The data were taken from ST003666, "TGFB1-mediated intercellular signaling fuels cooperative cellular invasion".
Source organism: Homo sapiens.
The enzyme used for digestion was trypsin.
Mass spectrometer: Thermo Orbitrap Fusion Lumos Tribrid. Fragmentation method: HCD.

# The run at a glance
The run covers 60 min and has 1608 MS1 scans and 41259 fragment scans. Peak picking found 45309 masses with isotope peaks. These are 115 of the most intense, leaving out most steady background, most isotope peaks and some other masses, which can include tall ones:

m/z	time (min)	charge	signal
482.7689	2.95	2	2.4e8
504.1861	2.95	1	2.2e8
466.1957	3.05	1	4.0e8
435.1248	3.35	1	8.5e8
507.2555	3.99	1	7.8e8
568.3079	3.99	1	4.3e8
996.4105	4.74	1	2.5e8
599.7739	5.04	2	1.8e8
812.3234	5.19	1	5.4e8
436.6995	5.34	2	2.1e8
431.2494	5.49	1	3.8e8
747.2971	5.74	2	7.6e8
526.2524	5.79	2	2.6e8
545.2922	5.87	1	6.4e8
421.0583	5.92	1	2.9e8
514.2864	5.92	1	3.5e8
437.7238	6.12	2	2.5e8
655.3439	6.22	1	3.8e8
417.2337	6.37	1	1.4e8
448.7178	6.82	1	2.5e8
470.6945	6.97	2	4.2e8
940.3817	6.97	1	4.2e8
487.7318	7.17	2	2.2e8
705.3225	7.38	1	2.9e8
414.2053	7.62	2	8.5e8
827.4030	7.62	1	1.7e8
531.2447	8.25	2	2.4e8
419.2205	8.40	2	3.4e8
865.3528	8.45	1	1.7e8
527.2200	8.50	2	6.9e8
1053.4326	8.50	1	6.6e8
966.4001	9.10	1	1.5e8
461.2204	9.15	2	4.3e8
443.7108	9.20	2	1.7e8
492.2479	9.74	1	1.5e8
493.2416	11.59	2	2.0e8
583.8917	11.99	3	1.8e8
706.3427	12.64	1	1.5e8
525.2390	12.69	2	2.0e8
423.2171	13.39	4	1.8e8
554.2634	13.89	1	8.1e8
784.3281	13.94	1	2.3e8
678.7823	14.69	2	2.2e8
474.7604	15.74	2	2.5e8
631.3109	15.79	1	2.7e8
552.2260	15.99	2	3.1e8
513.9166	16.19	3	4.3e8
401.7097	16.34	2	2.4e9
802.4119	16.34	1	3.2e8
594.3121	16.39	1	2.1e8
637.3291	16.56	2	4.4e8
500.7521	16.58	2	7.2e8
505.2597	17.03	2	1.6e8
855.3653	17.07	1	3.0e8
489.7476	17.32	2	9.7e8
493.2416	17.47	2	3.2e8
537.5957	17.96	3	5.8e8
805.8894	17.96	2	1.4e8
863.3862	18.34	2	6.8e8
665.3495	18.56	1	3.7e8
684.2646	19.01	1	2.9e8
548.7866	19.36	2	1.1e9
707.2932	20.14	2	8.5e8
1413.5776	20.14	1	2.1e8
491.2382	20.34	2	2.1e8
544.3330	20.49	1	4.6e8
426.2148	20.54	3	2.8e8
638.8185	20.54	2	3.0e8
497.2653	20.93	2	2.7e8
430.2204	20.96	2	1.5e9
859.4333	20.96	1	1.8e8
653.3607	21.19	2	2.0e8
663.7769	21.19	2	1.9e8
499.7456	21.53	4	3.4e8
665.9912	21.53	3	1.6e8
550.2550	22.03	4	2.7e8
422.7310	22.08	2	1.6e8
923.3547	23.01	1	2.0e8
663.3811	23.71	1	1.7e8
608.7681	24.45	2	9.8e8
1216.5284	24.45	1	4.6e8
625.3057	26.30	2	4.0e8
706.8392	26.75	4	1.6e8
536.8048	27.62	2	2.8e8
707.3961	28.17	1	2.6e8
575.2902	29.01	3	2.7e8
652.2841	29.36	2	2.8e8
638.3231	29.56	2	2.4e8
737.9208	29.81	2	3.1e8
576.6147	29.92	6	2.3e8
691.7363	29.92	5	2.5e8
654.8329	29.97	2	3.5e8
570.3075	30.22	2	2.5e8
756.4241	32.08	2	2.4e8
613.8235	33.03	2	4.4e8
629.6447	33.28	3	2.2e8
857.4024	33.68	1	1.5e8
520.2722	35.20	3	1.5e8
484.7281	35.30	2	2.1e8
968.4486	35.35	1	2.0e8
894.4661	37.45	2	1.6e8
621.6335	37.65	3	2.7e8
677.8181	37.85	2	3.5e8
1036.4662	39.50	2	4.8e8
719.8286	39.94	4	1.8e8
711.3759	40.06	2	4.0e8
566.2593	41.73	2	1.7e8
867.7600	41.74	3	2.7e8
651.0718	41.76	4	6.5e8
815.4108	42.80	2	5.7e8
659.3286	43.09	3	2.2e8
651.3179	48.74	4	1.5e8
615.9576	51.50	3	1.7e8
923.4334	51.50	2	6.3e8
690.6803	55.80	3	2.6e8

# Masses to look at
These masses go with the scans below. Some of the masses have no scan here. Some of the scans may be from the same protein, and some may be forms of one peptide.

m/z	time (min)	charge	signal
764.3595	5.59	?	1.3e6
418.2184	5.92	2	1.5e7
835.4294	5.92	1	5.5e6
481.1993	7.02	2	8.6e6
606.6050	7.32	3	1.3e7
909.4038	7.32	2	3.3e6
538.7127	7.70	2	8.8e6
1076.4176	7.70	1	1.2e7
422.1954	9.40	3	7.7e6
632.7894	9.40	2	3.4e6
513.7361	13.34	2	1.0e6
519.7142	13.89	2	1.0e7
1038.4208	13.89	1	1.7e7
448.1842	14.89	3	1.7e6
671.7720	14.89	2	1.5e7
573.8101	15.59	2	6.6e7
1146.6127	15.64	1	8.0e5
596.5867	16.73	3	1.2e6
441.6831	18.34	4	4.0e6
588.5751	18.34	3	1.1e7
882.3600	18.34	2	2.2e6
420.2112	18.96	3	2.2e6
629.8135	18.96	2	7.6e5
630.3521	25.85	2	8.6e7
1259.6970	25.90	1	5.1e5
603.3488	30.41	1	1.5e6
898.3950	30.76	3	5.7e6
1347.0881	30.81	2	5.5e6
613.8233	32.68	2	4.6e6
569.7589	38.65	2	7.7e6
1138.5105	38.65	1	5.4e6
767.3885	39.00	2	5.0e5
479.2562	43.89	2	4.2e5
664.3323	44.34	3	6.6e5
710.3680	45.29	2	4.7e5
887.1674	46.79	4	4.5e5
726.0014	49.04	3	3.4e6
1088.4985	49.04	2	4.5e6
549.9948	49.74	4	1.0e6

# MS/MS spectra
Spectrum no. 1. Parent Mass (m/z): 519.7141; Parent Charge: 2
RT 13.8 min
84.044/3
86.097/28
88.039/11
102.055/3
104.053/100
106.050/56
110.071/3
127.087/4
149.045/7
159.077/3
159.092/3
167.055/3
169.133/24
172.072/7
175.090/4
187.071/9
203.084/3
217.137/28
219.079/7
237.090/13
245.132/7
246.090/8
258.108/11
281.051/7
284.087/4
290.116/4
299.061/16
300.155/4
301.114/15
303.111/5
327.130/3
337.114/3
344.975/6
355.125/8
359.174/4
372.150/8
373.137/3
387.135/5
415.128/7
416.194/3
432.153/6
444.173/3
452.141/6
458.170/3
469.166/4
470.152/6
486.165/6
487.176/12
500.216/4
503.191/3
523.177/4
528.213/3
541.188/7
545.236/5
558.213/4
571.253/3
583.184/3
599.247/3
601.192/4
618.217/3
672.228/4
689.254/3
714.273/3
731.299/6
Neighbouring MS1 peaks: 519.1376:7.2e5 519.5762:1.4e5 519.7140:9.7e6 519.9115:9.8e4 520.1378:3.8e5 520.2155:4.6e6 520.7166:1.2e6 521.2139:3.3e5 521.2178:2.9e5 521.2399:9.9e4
Annotation:
104.05	imm. M
106.05	y_1
86.10	imm. L/I
217.14	a_2
301.11	NGE internal
237.09	y_2
258.11	GEA internal
88.04	y_1-H2O
187.07	GE internal
372.15	NGEA internal
246.09	MN internal
172.07	NG internal
245.13	b_2
219.08	y_2-H2O
731.30	b_7
432.15	MNGE internal
545.24	b_5
303.11	MNG internal
175.09	AM-CO internal
359.17	b_3
290.12	y_3-H2O
373.14	GEAD internal
159.08	GE-CO internal
84.04	imm. E-H2O
203.08	AM internal
102.06	imm. E
714.27	b_7-NH3
416.19	b_4
528.21	b_5-NH3
599.25	b_6-NH3
Leading candidate: IMNGEADAMS
Confidence: confident
Source protein: Serotransferrin (TF, P02787)

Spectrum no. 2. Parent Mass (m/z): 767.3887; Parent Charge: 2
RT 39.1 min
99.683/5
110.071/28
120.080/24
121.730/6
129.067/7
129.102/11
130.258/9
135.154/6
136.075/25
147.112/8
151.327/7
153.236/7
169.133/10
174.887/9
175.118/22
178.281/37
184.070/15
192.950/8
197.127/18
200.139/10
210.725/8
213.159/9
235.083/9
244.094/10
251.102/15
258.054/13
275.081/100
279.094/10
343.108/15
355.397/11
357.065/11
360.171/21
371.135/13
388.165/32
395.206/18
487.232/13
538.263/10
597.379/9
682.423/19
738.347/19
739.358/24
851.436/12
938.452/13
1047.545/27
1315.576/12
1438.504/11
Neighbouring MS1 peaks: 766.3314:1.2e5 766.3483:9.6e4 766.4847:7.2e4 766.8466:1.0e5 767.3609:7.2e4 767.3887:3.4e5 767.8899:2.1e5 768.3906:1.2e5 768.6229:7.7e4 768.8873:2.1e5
Annotation:
275.08	b_2
388.17	b_3
1047.55	y_9
136.08	imm. Y
360.17	a_3
738.35	y_6
487.23	b_4
851.44	y_7
129.10	y_1-H2O
538.26	y_4
147.11	y_1
Leading candidate: (cam)-C(cam)GLVPVLAENYNK
Confidence: likely
Source protein: Serotransferrin (TF, P02787), if the peptide is right

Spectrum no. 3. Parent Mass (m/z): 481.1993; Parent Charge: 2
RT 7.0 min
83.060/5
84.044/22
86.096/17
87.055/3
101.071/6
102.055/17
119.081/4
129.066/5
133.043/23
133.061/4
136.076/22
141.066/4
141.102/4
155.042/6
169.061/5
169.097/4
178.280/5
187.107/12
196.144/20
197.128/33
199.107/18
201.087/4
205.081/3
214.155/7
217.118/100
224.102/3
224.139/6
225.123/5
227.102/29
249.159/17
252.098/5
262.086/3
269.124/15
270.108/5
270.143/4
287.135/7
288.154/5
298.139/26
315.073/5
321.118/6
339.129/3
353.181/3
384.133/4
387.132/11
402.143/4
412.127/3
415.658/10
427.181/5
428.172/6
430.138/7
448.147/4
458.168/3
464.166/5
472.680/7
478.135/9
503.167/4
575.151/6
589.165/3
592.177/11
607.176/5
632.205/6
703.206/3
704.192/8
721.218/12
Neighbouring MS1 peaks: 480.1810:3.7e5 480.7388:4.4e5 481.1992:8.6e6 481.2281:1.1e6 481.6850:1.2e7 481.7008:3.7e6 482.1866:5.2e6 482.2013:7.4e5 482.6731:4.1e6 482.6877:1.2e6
Annotation:
217.12	y_2
298.14	PEA internal
133.04	imm. C(cam)
84.04	imm. E-H2O
199.11	y_2-H2O
102.06	a_1
387.13	C(cam)PE internal
472.68	p-NH3^2
430.14	b_4-H2O
270.11	b_3-H2O
288.15	y_3
169.06	b_2-H2O
270.14	y_3-H2O
448.15	b_4
458.17	C(cam)PEA internal
Leading candidate: EGTC(cam)PEAPT
Confidence: likely
Source protein: Serotransferrin (TF, P02787), if the peptide is right

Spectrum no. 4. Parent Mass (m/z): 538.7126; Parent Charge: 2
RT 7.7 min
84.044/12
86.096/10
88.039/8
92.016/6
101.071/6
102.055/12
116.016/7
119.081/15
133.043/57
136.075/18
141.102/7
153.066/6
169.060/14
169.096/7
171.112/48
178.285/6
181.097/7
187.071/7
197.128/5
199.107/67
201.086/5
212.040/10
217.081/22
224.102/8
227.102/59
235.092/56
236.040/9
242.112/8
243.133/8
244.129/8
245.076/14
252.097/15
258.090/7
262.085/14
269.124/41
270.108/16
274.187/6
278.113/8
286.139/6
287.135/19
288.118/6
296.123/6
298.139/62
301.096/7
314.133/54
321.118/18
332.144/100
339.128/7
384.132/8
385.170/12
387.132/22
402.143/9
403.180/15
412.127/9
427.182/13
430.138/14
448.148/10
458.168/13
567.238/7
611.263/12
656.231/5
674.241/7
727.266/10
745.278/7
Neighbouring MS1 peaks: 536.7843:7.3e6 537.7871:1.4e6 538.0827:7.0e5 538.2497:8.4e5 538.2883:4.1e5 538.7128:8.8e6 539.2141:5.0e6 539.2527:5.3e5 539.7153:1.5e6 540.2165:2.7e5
Annotation:
332.14	y_3
298.14	PEA internal
133.04	imm. C(cam)
235.09	y_2
314.13	y_3-H2O
387.13	C(cam)PE internal
217.08	y_2-H2O
270.11	b_3-H2O
403.18	y_4
430.14	b_4-H2O
169.06	b_2-H2O
458.17	C(cam)PEA internal
84.04	imm. E-H2O
102.06	a_1
611.26	y_6-H2O
385.17	y_4-H2O
448.15	b_4
727.27	b_7-H2O
88.04	imm. D
745.28	b_7
187.07	b_2
674.24	b_6
288.12	b_3
656.23	b_6-H2O
Leading candidate: EGTC(cam)PEAPTD
Confidence: confident
Source protein: Serotransferrin (TF, P02787)

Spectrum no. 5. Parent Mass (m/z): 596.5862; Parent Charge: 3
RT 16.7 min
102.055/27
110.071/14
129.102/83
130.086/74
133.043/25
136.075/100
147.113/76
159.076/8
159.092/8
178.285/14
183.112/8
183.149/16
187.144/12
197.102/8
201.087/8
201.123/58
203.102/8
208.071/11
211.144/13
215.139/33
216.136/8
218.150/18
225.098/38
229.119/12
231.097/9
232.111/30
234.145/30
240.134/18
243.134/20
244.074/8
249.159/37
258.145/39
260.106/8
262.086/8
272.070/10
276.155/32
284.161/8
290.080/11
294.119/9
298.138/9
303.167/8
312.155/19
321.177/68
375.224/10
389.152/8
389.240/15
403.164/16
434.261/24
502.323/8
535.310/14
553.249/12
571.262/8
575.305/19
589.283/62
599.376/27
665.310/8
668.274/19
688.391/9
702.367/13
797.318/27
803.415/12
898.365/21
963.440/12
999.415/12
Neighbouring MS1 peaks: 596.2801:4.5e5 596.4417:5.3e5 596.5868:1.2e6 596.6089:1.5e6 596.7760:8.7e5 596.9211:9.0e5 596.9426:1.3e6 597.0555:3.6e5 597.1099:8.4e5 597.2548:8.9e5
Annotation:
129.10	y_1-H2O
147.11	y_1
130.09	y_1-NH3
201.12	y_2-NH3
258.15	VSA internal
215.14	a_2
797.32	y_6
102.06	imm. E
133.04	imm. C(cam)
898.37	y_7
243.13	b_2
668.27	y_5
218.15	y_2
240.13	VSA-H2O internal
403.16	b_3
999.42	y_8
553.25	y_4
389.15	EC(cam)V internal
Leading candidate: IEC(cam)VSAETTEDC(cys)IAK
Confidence: probable
Source protein: Serotransferrin (TF, P02787)

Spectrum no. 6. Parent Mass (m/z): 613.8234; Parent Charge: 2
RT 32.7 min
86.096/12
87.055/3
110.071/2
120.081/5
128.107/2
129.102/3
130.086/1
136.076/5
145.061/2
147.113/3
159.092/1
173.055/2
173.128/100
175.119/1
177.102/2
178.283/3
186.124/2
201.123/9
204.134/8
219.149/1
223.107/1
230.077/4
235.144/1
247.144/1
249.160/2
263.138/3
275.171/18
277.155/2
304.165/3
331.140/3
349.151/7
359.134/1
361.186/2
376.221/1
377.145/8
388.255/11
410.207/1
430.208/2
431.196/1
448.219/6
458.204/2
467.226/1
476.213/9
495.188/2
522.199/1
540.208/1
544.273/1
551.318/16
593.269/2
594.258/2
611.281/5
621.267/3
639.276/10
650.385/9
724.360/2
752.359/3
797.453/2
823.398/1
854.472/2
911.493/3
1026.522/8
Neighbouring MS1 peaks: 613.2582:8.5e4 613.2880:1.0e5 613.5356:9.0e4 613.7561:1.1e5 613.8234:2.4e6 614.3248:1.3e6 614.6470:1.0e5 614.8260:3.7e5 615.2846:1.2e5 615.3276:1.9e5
Annotation:
173.13	a_2
275.17	y_3
551.32	y_5
86.10	imm. L/I
388.26	y_4
650.39	y_6
201.12	b_2
1026.52	y_10
204.13	y_2
377.15	DGGF internal
120.08	imm. F
136.08	imm. Y
230.08	DGG internal
147.11	y_1
304.17	GFV internal
263.14	VY internal
129.10	y_1-H2O
911.49	y_9
173.06	DG internal
249.16	YI-CO internal
854.47	y_8
145.06	DG-CO internal
797.45	y_7
186.12	y_2-H2O
361.19	GGFV internal
277.16	YI internal
376.22	VYI internal
235.14	VY-CO internal
467.23	GFVY internal
410.21	FVY internal
130.09	y_1-NH3
219.15	FV-CO internal
247.14	FV internal
Leading candidate: SLDGGFVYIAGK
Confidence: confident
Source protein: Serotransferrin (TF, P02787)

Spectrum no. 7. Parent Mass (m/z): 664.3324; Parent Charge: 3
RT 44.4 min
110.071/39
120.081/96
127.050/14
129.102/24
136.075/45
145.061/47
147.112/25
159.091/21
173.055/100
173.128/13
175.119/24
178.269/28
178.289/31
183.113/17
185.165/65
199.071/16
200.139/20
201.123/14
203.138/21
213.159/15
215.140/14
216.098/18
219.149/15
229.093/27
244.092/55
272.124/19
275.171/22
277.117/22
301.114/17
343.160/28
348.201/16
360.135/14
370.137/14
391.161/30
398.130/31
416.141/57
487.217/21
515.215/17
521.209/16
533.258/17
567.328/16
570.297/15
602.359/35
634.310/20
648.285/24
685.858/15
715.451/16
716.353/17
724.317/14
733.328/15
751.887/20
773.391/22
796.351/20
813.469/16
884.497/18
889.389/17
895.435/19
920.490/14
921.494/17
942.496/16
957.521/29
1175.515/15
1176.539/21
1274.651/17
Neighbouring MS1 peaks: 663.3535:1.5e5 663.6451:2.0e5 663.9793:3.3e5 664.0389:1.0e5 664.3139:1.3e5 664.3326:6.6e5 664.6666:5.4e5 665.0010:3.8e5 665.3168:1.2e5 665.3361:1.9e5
Annotation:
173.06	b_2
120.08	imm. F
416.14	b_5
244.09	b_3
145.06	a_2
110.07	imm. H
398.13	b_5-H2O
391.16	FEN internal
343.16	AGDV internal
773.39	b_15^2
203.14	y_2
634.31	b_13-H2O^2
272.12	GDV internal
216.10	a_3
301.11	b_4
Leading candidate: DGAGDVAFVKHSTIFENLA
Confidence: probable
Source protein: Serotransferrin (TF, P02787)

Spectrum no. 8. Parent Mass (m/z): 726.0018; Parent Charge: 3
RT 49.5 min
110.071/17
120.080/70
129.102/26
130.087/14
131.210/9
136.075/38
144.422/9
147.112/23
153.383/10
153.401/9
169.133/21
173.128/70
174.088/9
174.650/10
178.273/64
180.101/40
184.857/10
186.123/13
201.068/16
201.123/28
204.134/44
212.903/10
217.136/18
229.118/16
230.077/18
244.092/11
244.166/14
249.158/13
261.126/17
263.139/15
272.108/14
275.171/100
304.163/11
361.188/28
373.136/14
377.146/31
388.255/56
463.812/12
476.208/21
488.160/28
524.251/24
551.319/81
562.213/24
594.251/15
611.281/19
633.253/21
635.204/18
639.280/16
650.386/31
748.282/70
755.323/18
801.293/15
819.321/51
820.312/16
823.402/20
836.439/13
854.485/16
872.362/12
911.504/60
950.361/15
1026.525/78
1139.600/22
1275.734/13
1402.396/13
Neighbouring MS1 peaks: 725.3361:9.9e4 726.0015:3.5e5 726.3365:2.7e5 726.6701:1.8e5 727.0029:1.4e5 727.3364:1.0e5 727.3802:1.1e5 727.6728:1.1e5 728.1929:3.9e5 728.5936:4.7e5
Compared with scan 6, the neutral mass is about 949.35 Da heavier. The peaks in common include scan 6's y_2, y_3, y_4, y_5, y_6, y_8, y_9 and y_10.
Annotation:
275.17	y_3
551.32	y_5
1026.53	y_10
748.28	b_7
120.08	imm. F
173.13	SL-CO internal
911.50	y_9
388.26	y_4
819.32	b_8
204.13	y_2
136.08	imm. Y
377.15	DGGF internal
650.39	y_6
361.19	GGFV internal
201.12	SL internal
129.10	y_1-H2O
562.21	b_5
147.11	y_1
1139.60	y_11
633.25	b_6
755.32	b_8-CH4SO
230.08	DGG internal
261.13	b_2
229.12	LD internal
854.49	y_8
950.36	b_9
263.14	VY internal
373.14	N(deam)GEA internal
130.09	y_1-NH3
186.12	y_2-H2O
304.16	GFV internal
Leading candidate: IM(ox)N(deam)GEADAMSLDGGFVYIAGK
Confidence: probable
Source protein: Serotransferrin (TF, P02787)

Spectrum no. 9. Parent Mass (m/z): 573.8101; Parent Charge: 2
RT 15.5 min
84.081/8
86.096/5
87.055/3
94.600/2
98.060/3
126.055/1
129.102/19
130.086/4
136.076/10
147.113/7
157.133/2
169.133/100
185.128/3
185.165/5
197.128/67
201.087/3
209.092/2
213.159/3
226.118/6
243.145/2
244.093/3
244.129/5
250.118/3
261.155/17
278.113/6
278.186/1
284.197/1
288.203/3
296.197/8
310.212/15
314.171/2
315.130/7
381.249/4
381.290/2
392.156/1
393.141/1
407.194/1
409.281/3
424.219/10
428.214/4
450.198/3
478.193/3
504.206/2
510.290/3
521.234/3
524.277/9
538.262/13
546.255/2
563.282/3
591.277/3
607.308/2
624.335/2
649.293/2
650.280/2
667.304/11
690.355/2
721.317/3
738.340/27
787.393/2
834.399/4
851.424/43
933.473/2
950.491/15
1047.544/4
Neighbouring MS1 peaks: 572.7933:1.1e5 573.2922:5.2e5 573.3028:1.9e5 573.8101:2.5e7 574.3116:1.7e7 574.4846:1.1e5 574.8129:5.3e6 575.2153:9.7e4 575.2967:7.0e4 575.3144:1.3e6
Annotation:
169.13	a_2
197.13	b_2
851.42	y_7
738.34	y_6
129.10	y_1-H2O
261.16	y_2
950.49	y_8
310.21	PVL internal
538.26	y_4
667.30	y_5
424.22	y_3
136.08	imm. Y
524.28	y_9^2
296.20	b_3
84.08	imm. K-NH3
315.13	AEN internal
147.11	y_1
278.11	NY internal
86.10	imm. L/I
244.13	y_2-NH3
185.17	VL-CO internal
381.25	PVLA internal
130.09	y_1-NH3
834.40	y_7-NH3
428.21	LAEN internal
1047.54	y_9
478.19	AENY internal
250.12	NY-CO internal
244.09	EN internal
521.23	y_4-NH3
510.29	PVLAE internal
409.28	b_4
213.16	VL internal
185.13	LA internal
87.06	imm. N
201.09	AE internal
721.32	y_6-NH3
624.34	PVLAEN internal
314.17	LAE internal
649.29	y_5-H2O
650.28	y_5-NH3
933.47	y_8-NH3
157.13	LA-CO internal
243.15	y_2-H2O
278.19	b_3-H2O
407.19	y_3-NH3
392.16	NYN internal
284.20	VLA internal
Leading candidate: VPVLAENYNK
Confidence: confident
Source protein: Serotransferrin (TF, P02787)

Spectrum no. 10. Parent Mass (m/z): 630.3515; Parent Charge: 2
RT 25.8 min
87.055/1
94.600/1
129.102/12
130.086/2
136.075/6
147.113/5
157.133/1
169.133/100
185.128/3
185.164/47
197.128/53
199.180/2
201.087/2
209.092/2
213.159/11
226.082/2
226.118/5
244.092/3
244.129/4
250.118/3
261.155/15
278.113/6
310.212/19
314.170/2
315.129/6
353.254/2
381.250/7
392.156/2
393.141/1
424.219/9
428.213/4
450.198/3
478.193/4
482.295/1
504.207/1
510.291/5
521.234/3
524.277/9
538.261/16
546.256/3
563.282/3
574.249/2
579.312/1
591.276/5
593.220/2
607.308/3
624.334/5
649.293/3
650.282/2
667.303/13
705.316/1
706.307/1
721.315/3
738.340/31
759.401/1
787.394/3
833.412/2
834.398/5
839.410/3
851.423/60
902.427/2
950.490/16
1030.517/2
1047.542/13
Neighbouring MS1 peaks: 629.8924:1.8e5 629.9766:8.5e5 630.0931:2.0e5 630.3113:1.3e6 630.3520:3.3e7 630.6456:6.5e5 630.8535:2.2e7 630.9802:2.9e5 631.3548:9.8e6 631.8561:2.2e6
Relative to scan 9, the neutral mass is about 113.08 Da heavier. Shared peaks include scan 9's y_3, y_4, y_5, y_6, y_7, y_8, y_9 and y_9^2. Moved by the same mass: scan 9's b_2 to 310.21 (b_3 here).
Annotation:
169.13	VP-CO internal
851.42	y_7
197.13	VP internal
185.16	a_2
738.34	y_6
310.21	b_3
538.26	y_4
950.49	y_8
261.16	y_2
1047.54	y_9
667.30	y_5
129.10	y_1-H2O
213.16	b_2
424.22	y_3
524.28	y_9^2
381.25	PVLA internal
278.11	NY internal
315.13	AEN internal
136.08	imm. Y
624.33	PVLAEN internal
510.29	PVLAE internal
834.40	y_7-NH3
147.11	y_1
428.21	LAEN internal
244.13	y_2-NH3
478.19	AENY internal
244.09	EN internal
521.23	y_4-NH3
185.13	LA internal
649.29	y_5-H2O
250.12	NY-CO internal
721.32	y_6-NH3
130.09	y_1-NH3
314.17	LAE internal
201.09	AE internal
650.28	y_5-NH3
833.41	y_7-H2O
392.16	NYN internal
1030.52	y_9-NH3
226.08	EN-H2O internal
157.13	LA-CO internal
87.06	imm. N
Leading candidate: LVPVLAENYNK
Confidence: confident
Source protein: Serotransferrin (TF, P02787)

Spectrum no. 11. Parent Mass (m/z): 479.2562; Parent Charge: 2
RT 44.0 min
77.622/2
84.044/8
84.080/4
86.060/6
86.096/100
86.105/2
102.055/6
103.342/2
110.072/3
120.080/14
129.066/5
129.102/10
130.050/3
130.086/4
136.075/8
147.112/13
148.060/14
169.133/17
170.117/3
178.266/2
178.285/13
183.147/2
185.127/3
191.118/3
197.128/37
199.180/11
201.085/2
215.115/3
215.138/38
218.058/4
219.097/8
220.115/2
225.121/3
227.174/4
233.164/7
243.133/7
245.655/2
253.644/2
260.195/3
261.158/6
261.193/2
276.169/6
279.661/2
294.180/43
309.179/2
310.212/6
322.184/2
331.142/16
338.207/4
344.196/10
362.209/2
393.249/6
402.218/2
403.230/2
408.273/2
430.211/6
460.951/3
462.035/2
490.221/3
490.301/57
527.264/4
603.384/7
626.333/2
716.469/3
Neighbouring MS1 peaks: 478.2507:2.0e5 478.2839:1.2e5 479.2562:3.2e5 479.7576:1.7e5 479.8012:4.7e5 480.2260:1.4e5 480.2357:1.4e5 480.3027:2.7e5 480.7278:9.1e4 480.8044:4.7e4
Annotation:
86.10	imm. L/I
331.14	b_3
148.06	y_1
84.04	imm. E-H2O
219.10	y_2
430.21	b_4
310.21	LVP internal
102.06	imm. E
218.06	b_2
527.26	b_5
130.05	y_1-H2O
402.22	a_4
626.33	b_6
201.09	y_2-H2O
Leading candidate: C(cam)GLVPVLAE
Confidence: probable
Source protein: Serotransferrin (TF, P02787) (or a close relative)

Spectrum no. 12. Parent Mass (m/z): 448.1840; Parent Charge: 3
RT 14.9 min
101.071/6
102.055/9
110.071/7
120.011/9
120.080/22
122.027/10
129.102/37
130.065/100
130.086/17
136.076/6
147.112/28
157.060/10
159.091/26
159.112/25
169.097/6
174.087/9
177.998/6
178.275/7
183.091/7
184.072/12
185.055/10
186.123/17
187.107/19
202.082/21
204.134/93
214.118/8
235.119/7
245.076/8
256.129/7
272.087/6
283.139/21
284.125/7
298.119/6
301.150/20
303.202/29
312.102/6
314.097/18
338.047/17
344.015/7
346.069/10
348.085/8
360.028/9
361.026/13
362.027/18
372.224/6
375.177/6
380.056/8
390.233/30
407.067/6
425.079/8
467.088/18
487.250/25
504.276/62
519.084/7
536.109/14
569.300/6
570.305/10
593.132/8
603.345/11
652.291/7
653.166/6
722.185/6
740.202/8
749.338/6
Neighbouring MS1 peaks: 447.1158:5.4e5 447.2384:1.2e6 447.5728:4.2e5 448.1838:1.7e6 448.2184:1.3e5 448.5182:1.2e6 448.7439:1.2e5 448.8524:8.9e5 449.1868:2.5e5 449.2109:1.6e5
Annotation:
204.13	y_2
504.28	y_5
129.10	y_1-H2O
390.23	y_4
303.20	y_3
147.11	y_1
159.09	imm. W
487.25	y_5-NH3
283.14	SVN-H2O internal
202.08	NS internal
301.15	SVN internal
187.11	y_2-NH3
467.09	b_3
338.05	b_2
130.09	y_1-NH3
186.12	y_2-H2O
184.07	NS-H2O internal
603.35	y_6
102.06	imm. E
174.09	NS-CO internal
740.20	b_5
245.08	DE internal
214.12	VN internal
722.19	b_5-H2O
653.17	b_4
372.22	y_4-H2O
Leading candidate: C(cys)DEWSVNSVGK
Confidence: probable
Source protein: Serotransferrin (TF, P02787)

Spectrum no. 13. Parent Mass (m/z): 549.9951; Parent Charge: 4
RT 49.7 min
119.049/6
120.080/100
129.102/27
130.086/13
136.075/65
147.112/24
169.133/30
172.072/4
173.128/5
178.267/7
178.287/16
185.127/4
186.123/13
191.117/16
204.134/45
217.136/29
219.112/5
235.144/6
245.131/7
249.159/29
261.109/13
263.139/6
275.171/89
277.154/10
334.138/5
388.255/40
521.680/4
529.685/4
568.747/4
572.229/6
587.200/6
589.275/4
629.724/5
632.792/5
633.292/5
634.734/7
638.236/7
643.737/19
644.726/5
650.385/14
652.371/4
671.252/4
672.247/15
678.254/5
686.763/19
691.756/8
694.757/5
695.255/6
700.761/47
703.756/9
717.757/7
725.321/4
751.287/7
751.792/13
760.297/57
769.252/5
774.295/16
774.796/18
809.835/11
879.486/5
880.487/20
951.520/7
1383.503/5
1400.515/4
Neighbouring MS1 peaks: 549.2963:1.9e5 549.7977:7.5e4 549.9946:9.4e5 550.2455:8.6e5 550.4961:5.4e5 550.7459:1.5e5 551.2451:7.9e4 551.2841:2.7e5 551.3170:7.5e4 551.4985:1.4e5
Annotation:
120.08	imm. F
275.17	y_3
136.08	imm. Y
204.13	y_2
388.26	y_4
249.16	YI-CO internal
217.14	a_2
129.10	y_1-H2O
147.11	y_1
650.39	y_6
186.12	y_2-H2O
130.09	y_1-NH3
277.15	YI internal
245.13	b_2
263.14	VY internal
235.14	VY-CO internal
769.25	b_7
172.07	NG internal
185.13	IA internal
1400.52	b_14
Leading candidate: IMNGEADAMSLDGGFVYIAGK and a calcium ion in place of two protons (+37.947 Da), position not fixed by the fragments
Confidence: possible
Source protein: Serotransferrin (TF, P02787), if the peptide is right

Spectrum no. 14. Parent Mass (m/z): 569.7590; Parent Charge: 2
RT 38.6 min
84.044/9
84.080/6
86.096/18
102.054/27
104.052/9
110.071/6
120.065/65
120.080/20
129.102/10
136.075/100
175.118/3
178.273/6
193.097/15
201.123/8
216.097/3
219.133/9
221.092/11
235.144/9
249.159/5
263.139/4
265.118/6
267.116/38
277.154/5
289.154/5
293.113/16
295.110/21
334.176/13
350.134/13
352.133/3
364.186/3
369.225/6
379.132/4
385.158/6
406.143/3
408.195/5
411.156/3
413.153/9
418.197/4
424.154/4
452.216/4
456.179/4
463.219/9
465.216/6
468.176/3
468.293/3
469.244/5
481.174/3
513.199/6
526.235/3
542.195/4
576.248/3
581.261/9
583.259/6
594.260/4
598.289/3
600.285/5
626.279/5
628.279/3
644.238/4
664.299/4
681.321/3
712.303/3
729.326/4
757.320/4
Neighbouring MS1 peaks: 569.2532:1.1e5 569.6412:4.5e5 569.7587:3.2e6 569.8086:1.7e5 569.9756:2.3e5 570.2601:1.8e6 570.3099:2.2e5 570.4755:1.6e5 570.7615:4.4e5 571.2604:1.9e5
Annotation:
136.08	imm. Y
120.07	y_1
267.12	a_2
102.05	y_1-H2O
295.11	b_2
86.10	imm. L/I
293.11	YE internal
193.10	GY-CO internal
350.13	GYE internal
334.18	YLG internal
221.09	GY internal
235.14	YV-CO internal
104.05	imm. M
463.22	LGYE internal
219.13	y_2
84.04	imm. E-H2O
201.12	y_2-H2O
513.20	GYEY internal
265.12	YE-CO internal
465.22	b_4
249.16	YL-CO internal
277.15	YL internal
408.20	b_3
600.29	a_5
757.32	b_6
456.18	YEY internal
263.14	YV internal
729.33	a_6
364.19	y_3-H2O
628.28	b_5
Leading candidate: MYLGYEYVT
Confidence: confident
Source protein: Serotransferrin (TF, P02787)

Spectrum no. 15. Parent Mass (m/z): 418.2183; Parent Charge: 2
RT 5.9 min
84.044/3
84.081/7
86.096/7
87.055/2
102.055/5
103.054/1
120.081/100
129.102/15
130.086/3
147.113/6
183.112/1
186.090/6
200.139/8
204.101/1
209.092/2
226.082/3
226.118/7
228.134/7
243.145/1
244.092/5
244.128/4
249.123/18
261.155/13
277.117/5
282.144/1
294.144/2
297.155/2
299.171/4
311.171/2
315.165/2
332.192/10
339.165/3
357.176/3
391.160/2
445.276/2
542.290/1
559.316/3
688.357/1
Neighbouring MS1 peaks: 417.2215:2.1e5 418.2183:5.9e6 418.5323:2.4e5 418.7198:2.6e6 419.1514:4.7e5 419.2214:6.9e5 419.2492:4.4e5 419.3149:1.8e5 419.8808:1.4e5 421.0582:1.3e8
Annotation:
120.08	imm. F
249.12	a_2
129.10	y_1-H2O
261.16	y_2
332.19	y_3
200.14	NL-CO internal
228.13	NL internal
86.10	imm. L/I
84.08	imm. K-NH3
147.11	y_1
277.12	b_2
244.09	EN internal
102.06	imm. E
244.13	y_2-NH3
299.17	NLA internal
130.09	y_1-NH3
357.18	ENL internal
339.17	ENL-H2O internal
559.32	y_5
226.08	EN-H2O internal
84.04	imm. E-H2O
445.28	y_4
87.06	imm. N
315.17	y_3-NH3
391.16	b_3
542.29	y_5-NH3
243.15	y_2-H2O
688.36	y_6
Leading candidate: FENLANK
Confidence: confident
Source protein: Serotransferrin (TF, P02787)

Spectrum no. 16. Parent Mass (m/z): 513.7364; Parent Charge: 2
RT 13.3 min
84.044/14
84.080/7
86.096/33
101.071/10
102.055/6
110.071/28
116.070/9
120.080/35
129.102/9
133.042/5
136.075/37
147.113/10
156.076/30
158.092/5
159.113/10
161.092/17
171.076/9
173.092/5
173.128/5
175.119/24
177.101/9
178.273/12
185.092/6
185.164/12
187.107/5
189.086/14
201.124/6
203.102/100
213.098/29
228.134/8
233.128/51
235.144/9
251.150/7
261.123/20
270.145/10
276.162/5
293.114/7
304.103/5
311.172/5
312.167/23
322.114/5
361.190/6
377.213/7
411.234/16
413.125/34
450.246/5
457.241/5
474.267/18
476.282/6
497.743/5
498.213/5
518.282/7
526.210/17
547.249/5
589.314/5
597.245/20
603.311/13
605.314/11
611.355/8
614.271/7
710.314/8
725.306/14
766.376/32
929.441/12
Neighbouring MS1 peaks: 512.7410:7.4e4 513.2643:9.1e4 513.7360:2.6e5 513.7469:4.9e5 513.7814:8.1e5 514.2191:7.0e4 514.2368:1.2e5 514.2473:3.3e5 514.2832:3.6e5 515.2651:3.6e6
Annotation:
203.10	y_2
413.13	b_3
86.10	imm. L/I
110.07	imm. H
597.25	b_5
526.21	b_4
725.31	b_6
84.04	imm. Q-NH3
101.07	imm. Q
185.09	y_2-H2O
450.25	HLAQ internal
133.04	imm. C(cam)
498.21	a_4
Leading candidate: DC(cam)HLAQVPS
Confidence: confident
Source protein: Serotransferrin (TF, P02787)

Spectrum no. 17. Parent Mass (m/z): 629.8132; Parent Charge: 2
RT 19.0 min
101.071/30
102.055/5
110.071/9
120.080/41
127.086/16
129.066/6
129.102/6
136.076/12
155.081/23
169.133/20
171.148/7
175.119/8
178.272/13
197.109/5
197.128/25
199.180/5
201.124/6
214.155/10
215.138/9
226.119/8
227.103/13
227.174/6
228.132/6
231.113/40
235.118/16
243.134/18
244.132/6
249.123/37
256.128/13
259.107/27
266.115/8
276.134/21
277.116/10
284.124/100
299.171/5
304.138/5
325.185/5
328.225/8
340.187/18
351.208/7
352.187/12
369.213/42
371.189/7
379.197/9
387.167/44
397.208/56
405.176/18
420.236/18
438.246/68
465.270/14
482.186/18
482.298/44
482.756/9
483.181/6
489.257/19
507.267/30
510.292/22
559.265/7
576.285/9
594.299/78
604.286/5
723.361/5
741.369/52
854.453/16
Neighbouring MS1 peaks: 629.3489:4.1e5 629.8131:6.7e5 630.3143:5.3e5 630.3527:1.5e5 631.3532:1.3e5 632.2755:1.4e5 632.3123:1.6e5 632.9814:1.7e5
Annotation:
594.30	y_6
438.25	y_4
741.37	y_7
387.17	b_3-H2O
120.08	imm. F
249.12	a_2
101.07	imm. Q
507.27	y_5
259.11	b_2-H2O
489.26	y_5-H2O
420.24	y_4-H2O
405.18	b_3
854.45	y_8
277.12	b_2
110.07	imm. H
482.76	y_9-H2O^2
576.29	y_6-H2O
371.19	y_7^2
129.10	y_1-H2O
723.36	y_7-H2O
304.14	S(-h2o)PH internal
102.06	a_1
Leading candidate: EFQLFSS(-h2o)PHGK
Confidence: probable
Source protein: Serotransferrin (TF, P02787)

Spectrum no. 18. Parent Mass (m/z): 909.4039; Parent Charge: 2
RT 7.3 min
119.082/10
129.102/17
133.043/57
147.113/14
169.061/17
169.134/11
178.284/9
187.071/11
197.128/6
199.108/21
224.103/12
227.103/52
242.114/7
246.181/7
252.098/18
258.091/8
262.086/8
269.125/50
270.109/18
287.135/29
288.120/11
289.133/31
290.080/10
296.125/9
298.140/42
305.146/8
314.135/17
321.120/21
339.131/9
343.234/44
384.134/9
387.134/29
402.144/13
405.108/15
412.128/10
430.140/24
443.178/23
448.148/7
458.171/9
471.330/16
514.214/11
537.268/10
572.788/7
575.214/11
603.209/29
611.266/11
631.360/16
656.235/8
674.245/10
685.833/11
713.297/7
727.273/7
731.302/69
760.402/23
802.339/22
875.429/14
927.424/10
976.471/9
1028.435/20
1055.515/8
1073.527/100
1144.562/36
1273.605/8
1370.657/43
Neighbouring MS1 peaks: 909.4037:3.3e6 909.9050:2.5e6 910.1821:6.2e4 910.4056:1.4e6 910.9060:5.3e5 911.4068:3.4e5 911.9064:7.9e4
Compared with scan 4, this peptide measures about 741.38 Da heavier. Recurring here: scan 4's b_2, b_3, b_4 and b_6. Moved by the same mass: scan 4's y_2 to 976.47 (y_8 here), y_3 to 1073.53 (y_9 here), y_4 to 1144.56 (y_10 here).
Annotation:
1073.53	y_9
731.30	PTDEC(cam)K internal
133.04	imm. C(cam)
343.23	y_3
1370.66	y_12
298.14	PEA internal
1144.56	y_10
603.21	PTDEC(cam) internal
387.13	C(cam)PE internal
430.14	b_4-H2O
760.40	y_6
443.18	PTDE internal
270.11	b_3-H2O
129.10	y_1-H2O
169.06	b_2-H2O
314.14	PTD internal
631.36	y_5
471.33	y_4
405.11	DEC(cam) internal
875.43	y_7
147.11	y_1
685.83	y_12^2
187.07	b_2
611.27	PEAPTD internal
288.12	b_3
537.27	y_9^2
674.25	b_6
296.13	PTD-H2O internal
976.47	y_8
458.17	C(cam)PEA internal
656.24	b_6-H2O
1055.52	y_9-H2O
1273.61	y_11
246.18	y_2
448.15	b_4
727.27	b_7-H2O
572.79	y_10^2
Leading candidate: EGTC(cam)PEAPTDEC(cam)KPVK
Confidence: confident
Source protein: Serotransferrin (TF, P02787)

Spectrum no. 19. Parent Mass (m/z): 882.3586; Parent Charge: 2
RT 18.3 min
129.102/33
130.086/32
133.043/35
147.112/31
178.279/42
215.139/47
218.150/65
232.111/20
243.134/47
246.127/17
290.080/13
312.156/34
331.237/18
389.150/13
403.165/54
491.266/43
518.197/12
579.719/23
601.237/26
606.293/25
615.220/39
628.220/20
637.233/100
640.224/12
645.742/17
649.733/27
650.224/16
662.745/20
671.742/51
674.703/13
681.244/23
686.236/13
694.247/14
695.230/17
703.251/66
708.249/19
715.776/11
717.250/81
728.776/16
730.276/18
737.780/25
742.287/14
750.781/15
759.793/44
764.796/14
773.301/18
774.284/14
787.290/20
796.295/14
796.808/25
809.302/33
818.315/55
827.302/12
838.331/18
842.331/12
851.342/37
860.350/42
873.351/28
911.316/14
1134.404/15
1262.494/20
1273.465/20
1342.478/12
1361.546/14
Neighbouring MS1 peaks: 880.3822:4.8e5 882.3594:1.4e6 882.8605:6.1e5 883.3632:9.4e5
Relative to scan 5, the neutral mass is about 24.03 Da lighter. Shared peaks include that scan's b_2, b_3, y_1 and y_2.
Annotation:
218.15	y_2
403.17	b_3
243.13	b_2
215.14	a_2
491.27	y_4
133.04	imm. C(cam)
129.10	y_1-H2O
130.09	y_1-NH3
147.11	y_1
873.35	p-H2O^2
606.29	y_5
579.72	y_10-NH3^2
1262.49	y_11
1273.47	b_11
331.24	y_3
1361.55	y_12
389.15	EC(cam)V internal
518.20	EDC(cam)I internal
827.30	b_7
Leading candidate: IEC(cam)VSAETTEDC(cam)IAK + a calcium ion in place of two protons (+37.947 Da) (site open)
Confidence: probable
Source protein: Serotransferrin (TF, P02787)

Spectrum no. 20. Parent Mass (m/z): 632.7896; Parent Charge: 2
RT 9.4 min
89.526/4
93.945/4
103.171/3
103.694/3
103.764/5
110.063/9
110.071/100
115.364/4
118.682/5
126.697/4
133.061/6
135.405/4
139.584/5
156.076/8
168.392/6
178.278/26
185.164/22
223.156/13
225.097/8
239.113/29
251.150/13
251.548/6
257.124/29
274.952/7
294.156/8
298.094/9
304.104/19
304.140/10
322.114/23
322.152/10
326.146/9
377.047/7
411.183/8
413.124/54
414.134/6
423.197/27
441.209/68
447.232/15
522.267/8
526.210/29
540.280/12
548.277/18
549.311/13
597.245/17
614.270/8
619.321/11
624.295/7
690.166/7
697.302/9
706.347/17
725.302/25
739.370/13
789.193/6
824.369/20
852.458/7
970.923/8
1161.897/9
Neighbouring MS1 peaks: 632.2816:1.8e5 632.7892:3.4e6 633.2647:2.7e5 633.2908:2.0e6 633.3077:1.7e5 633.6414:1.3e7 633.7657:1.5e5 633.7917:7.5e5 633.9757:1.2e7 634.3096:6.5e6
Compared with scan 16, this peptide measures about 238.11 Da heavier. Recurring here: that scan's b_3, b_4, b_5 and b_6. Shifted by that mass: scan 16's y_2 to 441.21 (y_4 here).
Annotation:
110.07	imm. H
441.21	y_4
413.12	b_3
526.21	b_4
257.12	y_2
239.11	y_2-H2O
423.20	y_4-H2O
725.30	b_6
824.37	b_7
597.25	b_5
223.16	HL-CO internal
251.15	HL internal
739.37	y_7
540.28	y_5
322.15	PSH internal
304.14	PSH-H2O internal
326.15	y_3-H2O
298.09	C(cam)H internal
225.10	SH internal
522.27	y_5-H2O
411.18	C(cam)HL internal
852.46	y_8
Leading candidate: DC(cam)HLAQVPSHT
Confidence: confident
Source protein: Serotransferrin (TF, P02787)

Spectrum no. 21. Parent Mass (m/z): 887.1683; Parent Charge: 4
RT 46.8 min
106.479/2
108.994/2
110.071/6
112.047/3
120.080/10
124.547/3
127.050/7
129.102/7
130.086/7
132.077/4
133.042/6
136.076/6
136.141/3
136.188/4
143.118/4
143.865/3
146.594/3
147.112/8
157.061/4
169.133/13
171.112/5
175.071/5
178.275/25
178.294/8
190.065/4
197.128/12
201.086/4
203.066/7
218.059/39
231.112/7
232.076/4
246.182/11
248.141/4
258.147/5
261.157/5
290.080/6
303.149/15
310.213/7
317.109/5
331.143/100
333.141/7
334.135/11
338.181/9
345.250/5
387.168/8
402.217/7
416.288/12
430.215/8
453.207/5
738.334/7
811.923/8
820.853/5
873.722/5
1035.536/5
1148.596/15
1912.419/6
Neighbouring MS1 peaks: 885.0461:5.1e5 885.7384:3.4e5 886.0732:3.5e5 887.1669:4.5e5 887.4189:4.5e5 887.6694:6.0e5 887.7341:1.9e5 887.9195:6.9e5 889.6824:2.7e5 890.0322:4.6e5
Annotation:
331.14	b_3
218.06	b_2
303.15	a_3
169.13	VP-CO internal
416.29	y_4
197.13	VP internal
246.18	y_2
120.08	imm. F
147.11	y_1
430.22	b_4
203.07	SD internal
310.21	LVP internal
130.09	y_1-NH3
402.22	a_4
129.10	y_1-H2O
133.04	a_1
136.08	imm. Y
290.08	C(cam)E internal
171.11	GL internal
175.07	SD-CO internal
1035.54	b_10-H2O
345.25	y_3
190.07	a_2
201.09	AE internal
143.12	GL-CO internal
Leading candidate: C(cam)GLVPVLAENYNKSDN(deam)C(cam)EDTPEAGYFAIAVVK with an M+1 precursor
Confidence: unlikely
Alternatives: C(cam)GLVPVLAENYN(deam)KSDNC(cam)EDTPEAGYFAIAVVK with an M+1 precursor, unlikely; C(cam)GLVPVLAEN(deam)YNKSDNC(cam)EDTPEAGYFAIAVVK with an M+1 precursor, unlikely
Source protein: Serotransferrin (TF, P02787), if the peptide is right

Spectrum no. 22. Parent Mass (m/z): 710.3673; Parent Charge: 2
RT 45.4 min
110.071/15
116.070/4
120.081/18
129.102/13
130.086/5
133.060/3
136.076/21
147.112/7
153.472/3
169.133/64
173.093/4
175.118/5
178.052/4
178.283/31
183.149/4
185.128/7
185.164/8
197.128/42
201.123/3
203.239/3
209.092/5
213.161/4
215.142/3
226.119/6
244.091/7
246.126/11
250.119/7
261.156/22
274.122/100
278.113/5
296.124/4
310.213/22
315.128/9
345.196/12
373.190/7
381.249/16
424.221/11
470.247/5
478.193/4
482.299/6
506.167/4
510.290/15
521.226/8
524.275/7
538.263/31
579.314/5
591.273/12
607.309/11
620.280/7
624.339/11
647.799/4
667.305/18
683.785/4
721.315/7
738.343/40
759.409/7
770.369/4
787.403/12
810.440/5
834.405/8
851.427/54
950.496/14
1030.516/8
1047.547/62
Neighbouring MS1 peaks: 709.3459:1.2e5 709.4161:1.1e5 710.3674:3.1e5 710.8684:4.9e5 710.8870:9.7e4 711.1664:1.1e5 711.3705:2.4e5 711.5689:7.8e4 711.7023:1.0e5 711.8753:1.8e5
Relative to scan 10, the neutral mass is about 160.03 Da heavier. The peaks in common include scan 10's y_3, y_4, y_5, y_6, y_7, y_8, y_9 and y_9^2. Moved by the same mass: scan 10's b_2 to 373.19 (b_4 here), b_3 to 470.25 (b_5 here).
Annotation:
274.12	b_3
169.13	VP-CO internal
1047.55	y_9
851.43	y_7
197.13	VP internal
738.34	y_6
538.26	y_4
310.21	LVP internal
261.16	y_2
136.08	imm. Y
667.31	y_5
381.25	PVLA internal
510.29	PVLAE internal
950.50	y_8
129.10	y_1-H2O
345.20	a_4
624.34	PVLAEN internal
246.13	a_3
424.22	y_3
315.13	AEN internal
185.16	LV-CO internal
1030.52	y_9-NH3
834.41	y_7-NH3
373.19	b_4
185.13	LA internal
721.32	y_6-NH3
524.28	y_9^2
244.09	EN internal
147.11	y_1
250.12	NY-CO internal
278.11	NY internal
130.09	y_1-NH3
470.25	b_5
478.19	AENY internal
213.16	LV internal
Leading candidate: CGLVPVLAENYNK
Confidence: confident
Source protein: Serotransferrin (TF, P02787)

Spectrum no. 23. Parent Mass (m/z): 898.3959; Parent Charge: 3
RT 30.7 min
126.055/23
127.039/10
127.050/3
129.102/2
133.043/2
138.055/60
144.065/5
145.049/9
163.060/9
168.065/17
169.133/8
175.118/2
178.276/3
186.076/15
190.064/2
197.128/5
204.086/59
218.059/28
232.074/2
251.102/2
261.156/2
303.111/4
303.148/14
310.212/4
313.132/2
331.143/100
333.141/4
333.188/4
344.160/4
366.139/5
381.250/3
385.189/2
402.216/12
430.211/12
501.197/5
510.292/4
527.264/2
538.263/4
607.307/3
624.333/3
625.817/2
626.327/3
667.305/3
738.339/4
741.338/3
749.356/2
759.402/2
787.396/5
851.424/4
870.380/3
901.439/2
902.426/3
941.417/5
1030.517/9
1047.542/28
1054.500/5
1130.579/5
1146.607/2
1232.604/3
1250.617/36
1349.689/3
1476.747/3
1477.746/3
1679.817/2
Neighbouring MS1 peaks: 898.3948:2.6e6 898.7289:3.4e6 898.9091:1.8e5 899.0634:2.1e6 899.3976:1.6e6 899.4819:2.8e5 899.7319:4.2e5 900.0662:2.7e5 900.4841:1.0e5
Annotation:
331.14	b_3
138.06	HexNAc fragment
204.09	HexNAc
1047.54	y_9
218.06	b_2
168.07	HexNAc-2H2O
186.08	HexNAc-H2O
303.15	a_3
430.21	b_4
402.22	a_4
1030.52	y_9-NH3
169.13	VP-CO internal
197.13	VP internal
366.14	HexHexNAc
144.07	HexNAc fragment
738.34	y_6
510.29	PVLAE internal
310.21	LVP internal
538.26	y_4
851.42	y_7
1477.75	Y0 isotope
1476.75	Y0
624.33	PVLAEN internal
667.31	y_5
381.25	PVLA internal
626.33	b_6
133.04	a_1
1679.82	Y1
1146.61	y_10
527.26	b_5
190.06	a_2
129.10	y_1-H2O
313.13	b_3-H2O
261.16	y_2
Leading candidate: C(cam)GLVPVLAENYN(HexNAc2Hex5)K
Confidence: probable
Source protein: Serotransferrin (TF, P02787)

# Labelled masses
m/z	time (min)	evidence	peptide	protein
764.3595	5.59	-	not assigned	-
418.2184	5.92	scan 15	FENLANK	TF
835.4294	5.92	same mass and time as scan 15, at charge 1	FENLANK	TF
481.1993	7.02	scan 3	EGTC(cam)PEAPT (uncertain)	TF, if the peptide is right
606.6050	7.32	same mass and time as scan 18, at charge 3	EGTC(cam)PEAPTDEC(cam)KPVK	TF
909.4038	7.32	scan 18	EGTC(cam)PEAPTDEC(cam)KPVK	TF
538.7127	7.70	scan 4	EGTC(cam)PEAPTD	TF
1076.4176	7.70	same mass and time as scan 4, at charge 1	EGTC(cam)PEAPTD	TF
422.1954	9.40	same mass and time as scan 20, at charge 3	DC(cam)HLAQVPSHT	TF
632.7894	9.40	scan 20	DC(cam)HLAQVPSHT	TF
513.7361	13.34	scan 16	DC(cam)HLAQVPS	TF
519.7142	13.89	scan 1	IMNGEADAMS	TF
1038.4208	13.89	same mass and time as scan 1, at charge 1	IMNGEADAMS	TF
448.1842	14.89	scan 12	C(cys)DEWSVNSVGK	TF
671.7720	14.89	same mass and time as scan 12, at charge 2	C(cys)DEWSVNSVGK	TF
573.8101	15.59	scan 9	VPVLAENYNK	TF
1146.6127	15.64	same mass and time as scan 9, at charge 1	VPVLAENYNK	TF
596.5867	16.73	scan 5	IEC(cam)VSAETTEDC(cys)IAK	TF
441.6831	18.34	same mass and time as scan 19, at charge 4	IEC(cam)VSAETTEDC(cam)IAK, carrying a calcium ion in place of two protons (+37.947 Da) at an undetermined site	TF
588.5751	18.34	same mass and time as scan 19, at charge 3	IEC(cam)VSAETTEDC(cam)IAK plus a calcium ion in place of two protons (+37.947 Da), site not determined	TF
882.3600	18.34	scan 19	IEC(cam)VSAETTEDC(cam)IAK with a calcium ion in place of two protons (+37.947 Da) (unlocalised)	TF
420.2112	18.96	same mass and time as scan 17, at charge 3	EFQLFSS(-h2o)PHGK	TF
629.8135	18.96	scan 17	EFQLFSS(-h2o)PHGK	TF
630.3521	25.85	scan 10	LVPVLAENYNK	TF
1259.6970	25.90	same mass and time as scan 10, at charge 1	LVPVLAENYNK	TF
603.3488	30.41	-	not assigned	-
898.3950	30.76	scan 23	C(cam)GLVPVLAENYN(HexNAc2Hex5)K	TF
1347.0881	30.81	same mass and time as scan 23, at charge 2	C(cam)GLVPVLAENYN(HexNAc2Hex5)K	TF
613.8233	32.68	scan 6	SLDGGFVYIAGK	TF
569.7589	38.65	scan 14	MYLGYEYVT	TF
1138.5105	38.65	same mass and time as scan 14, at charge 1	MYLGYEYVT	TF
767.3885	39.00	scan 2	(cam)-C(cam)GLVPVLAENYNK (uncertain)	TF, if the peptide is right
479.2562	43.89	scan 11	C(cam)GLVPVLAE	TF (or a close relative)
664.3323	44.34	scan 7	DGAGDVAFVKHSTIFENLA	TF
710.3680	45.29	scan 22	CGLVPVLAENYNK	TF
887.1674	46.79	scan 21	C(cam)GLVPVLAENYNKSDN(deam)C(cam)EDTPEAGYFAIAVVK with an M+1 precursor (only a guess)	TF, if the peptide is right
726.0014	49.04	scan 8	IM(ox)N(deam)GEADAMSLDGGFVYIAGK	TF
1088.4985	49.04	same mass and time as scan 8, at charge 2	IM(ox)N(deam)GEADAMSLDGGFVYIAGK	TF
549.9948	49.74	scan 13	IMNGEADAMSLDGGFVYIAGK + a calcium ion in place of two protons (+37.947 Da) (site open) (only a guess)	TF, if the peptide is right

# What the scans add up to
- Scans 1, 4, 5, 6, 7, 8, 9, 10, 11, 12, 14, 15, 16, 17, 18, 19, 20, 22 and 23: 17 peptides of Serotransferrin (TF, P02787). These scans cover residues 216-236, 259-269, 300-310, 332-340, 347-362 and 374-433 of its 698 residues. 1 of the peptides could also come from a close relative. Scans 2, 3, 13 and 21 may belong here too.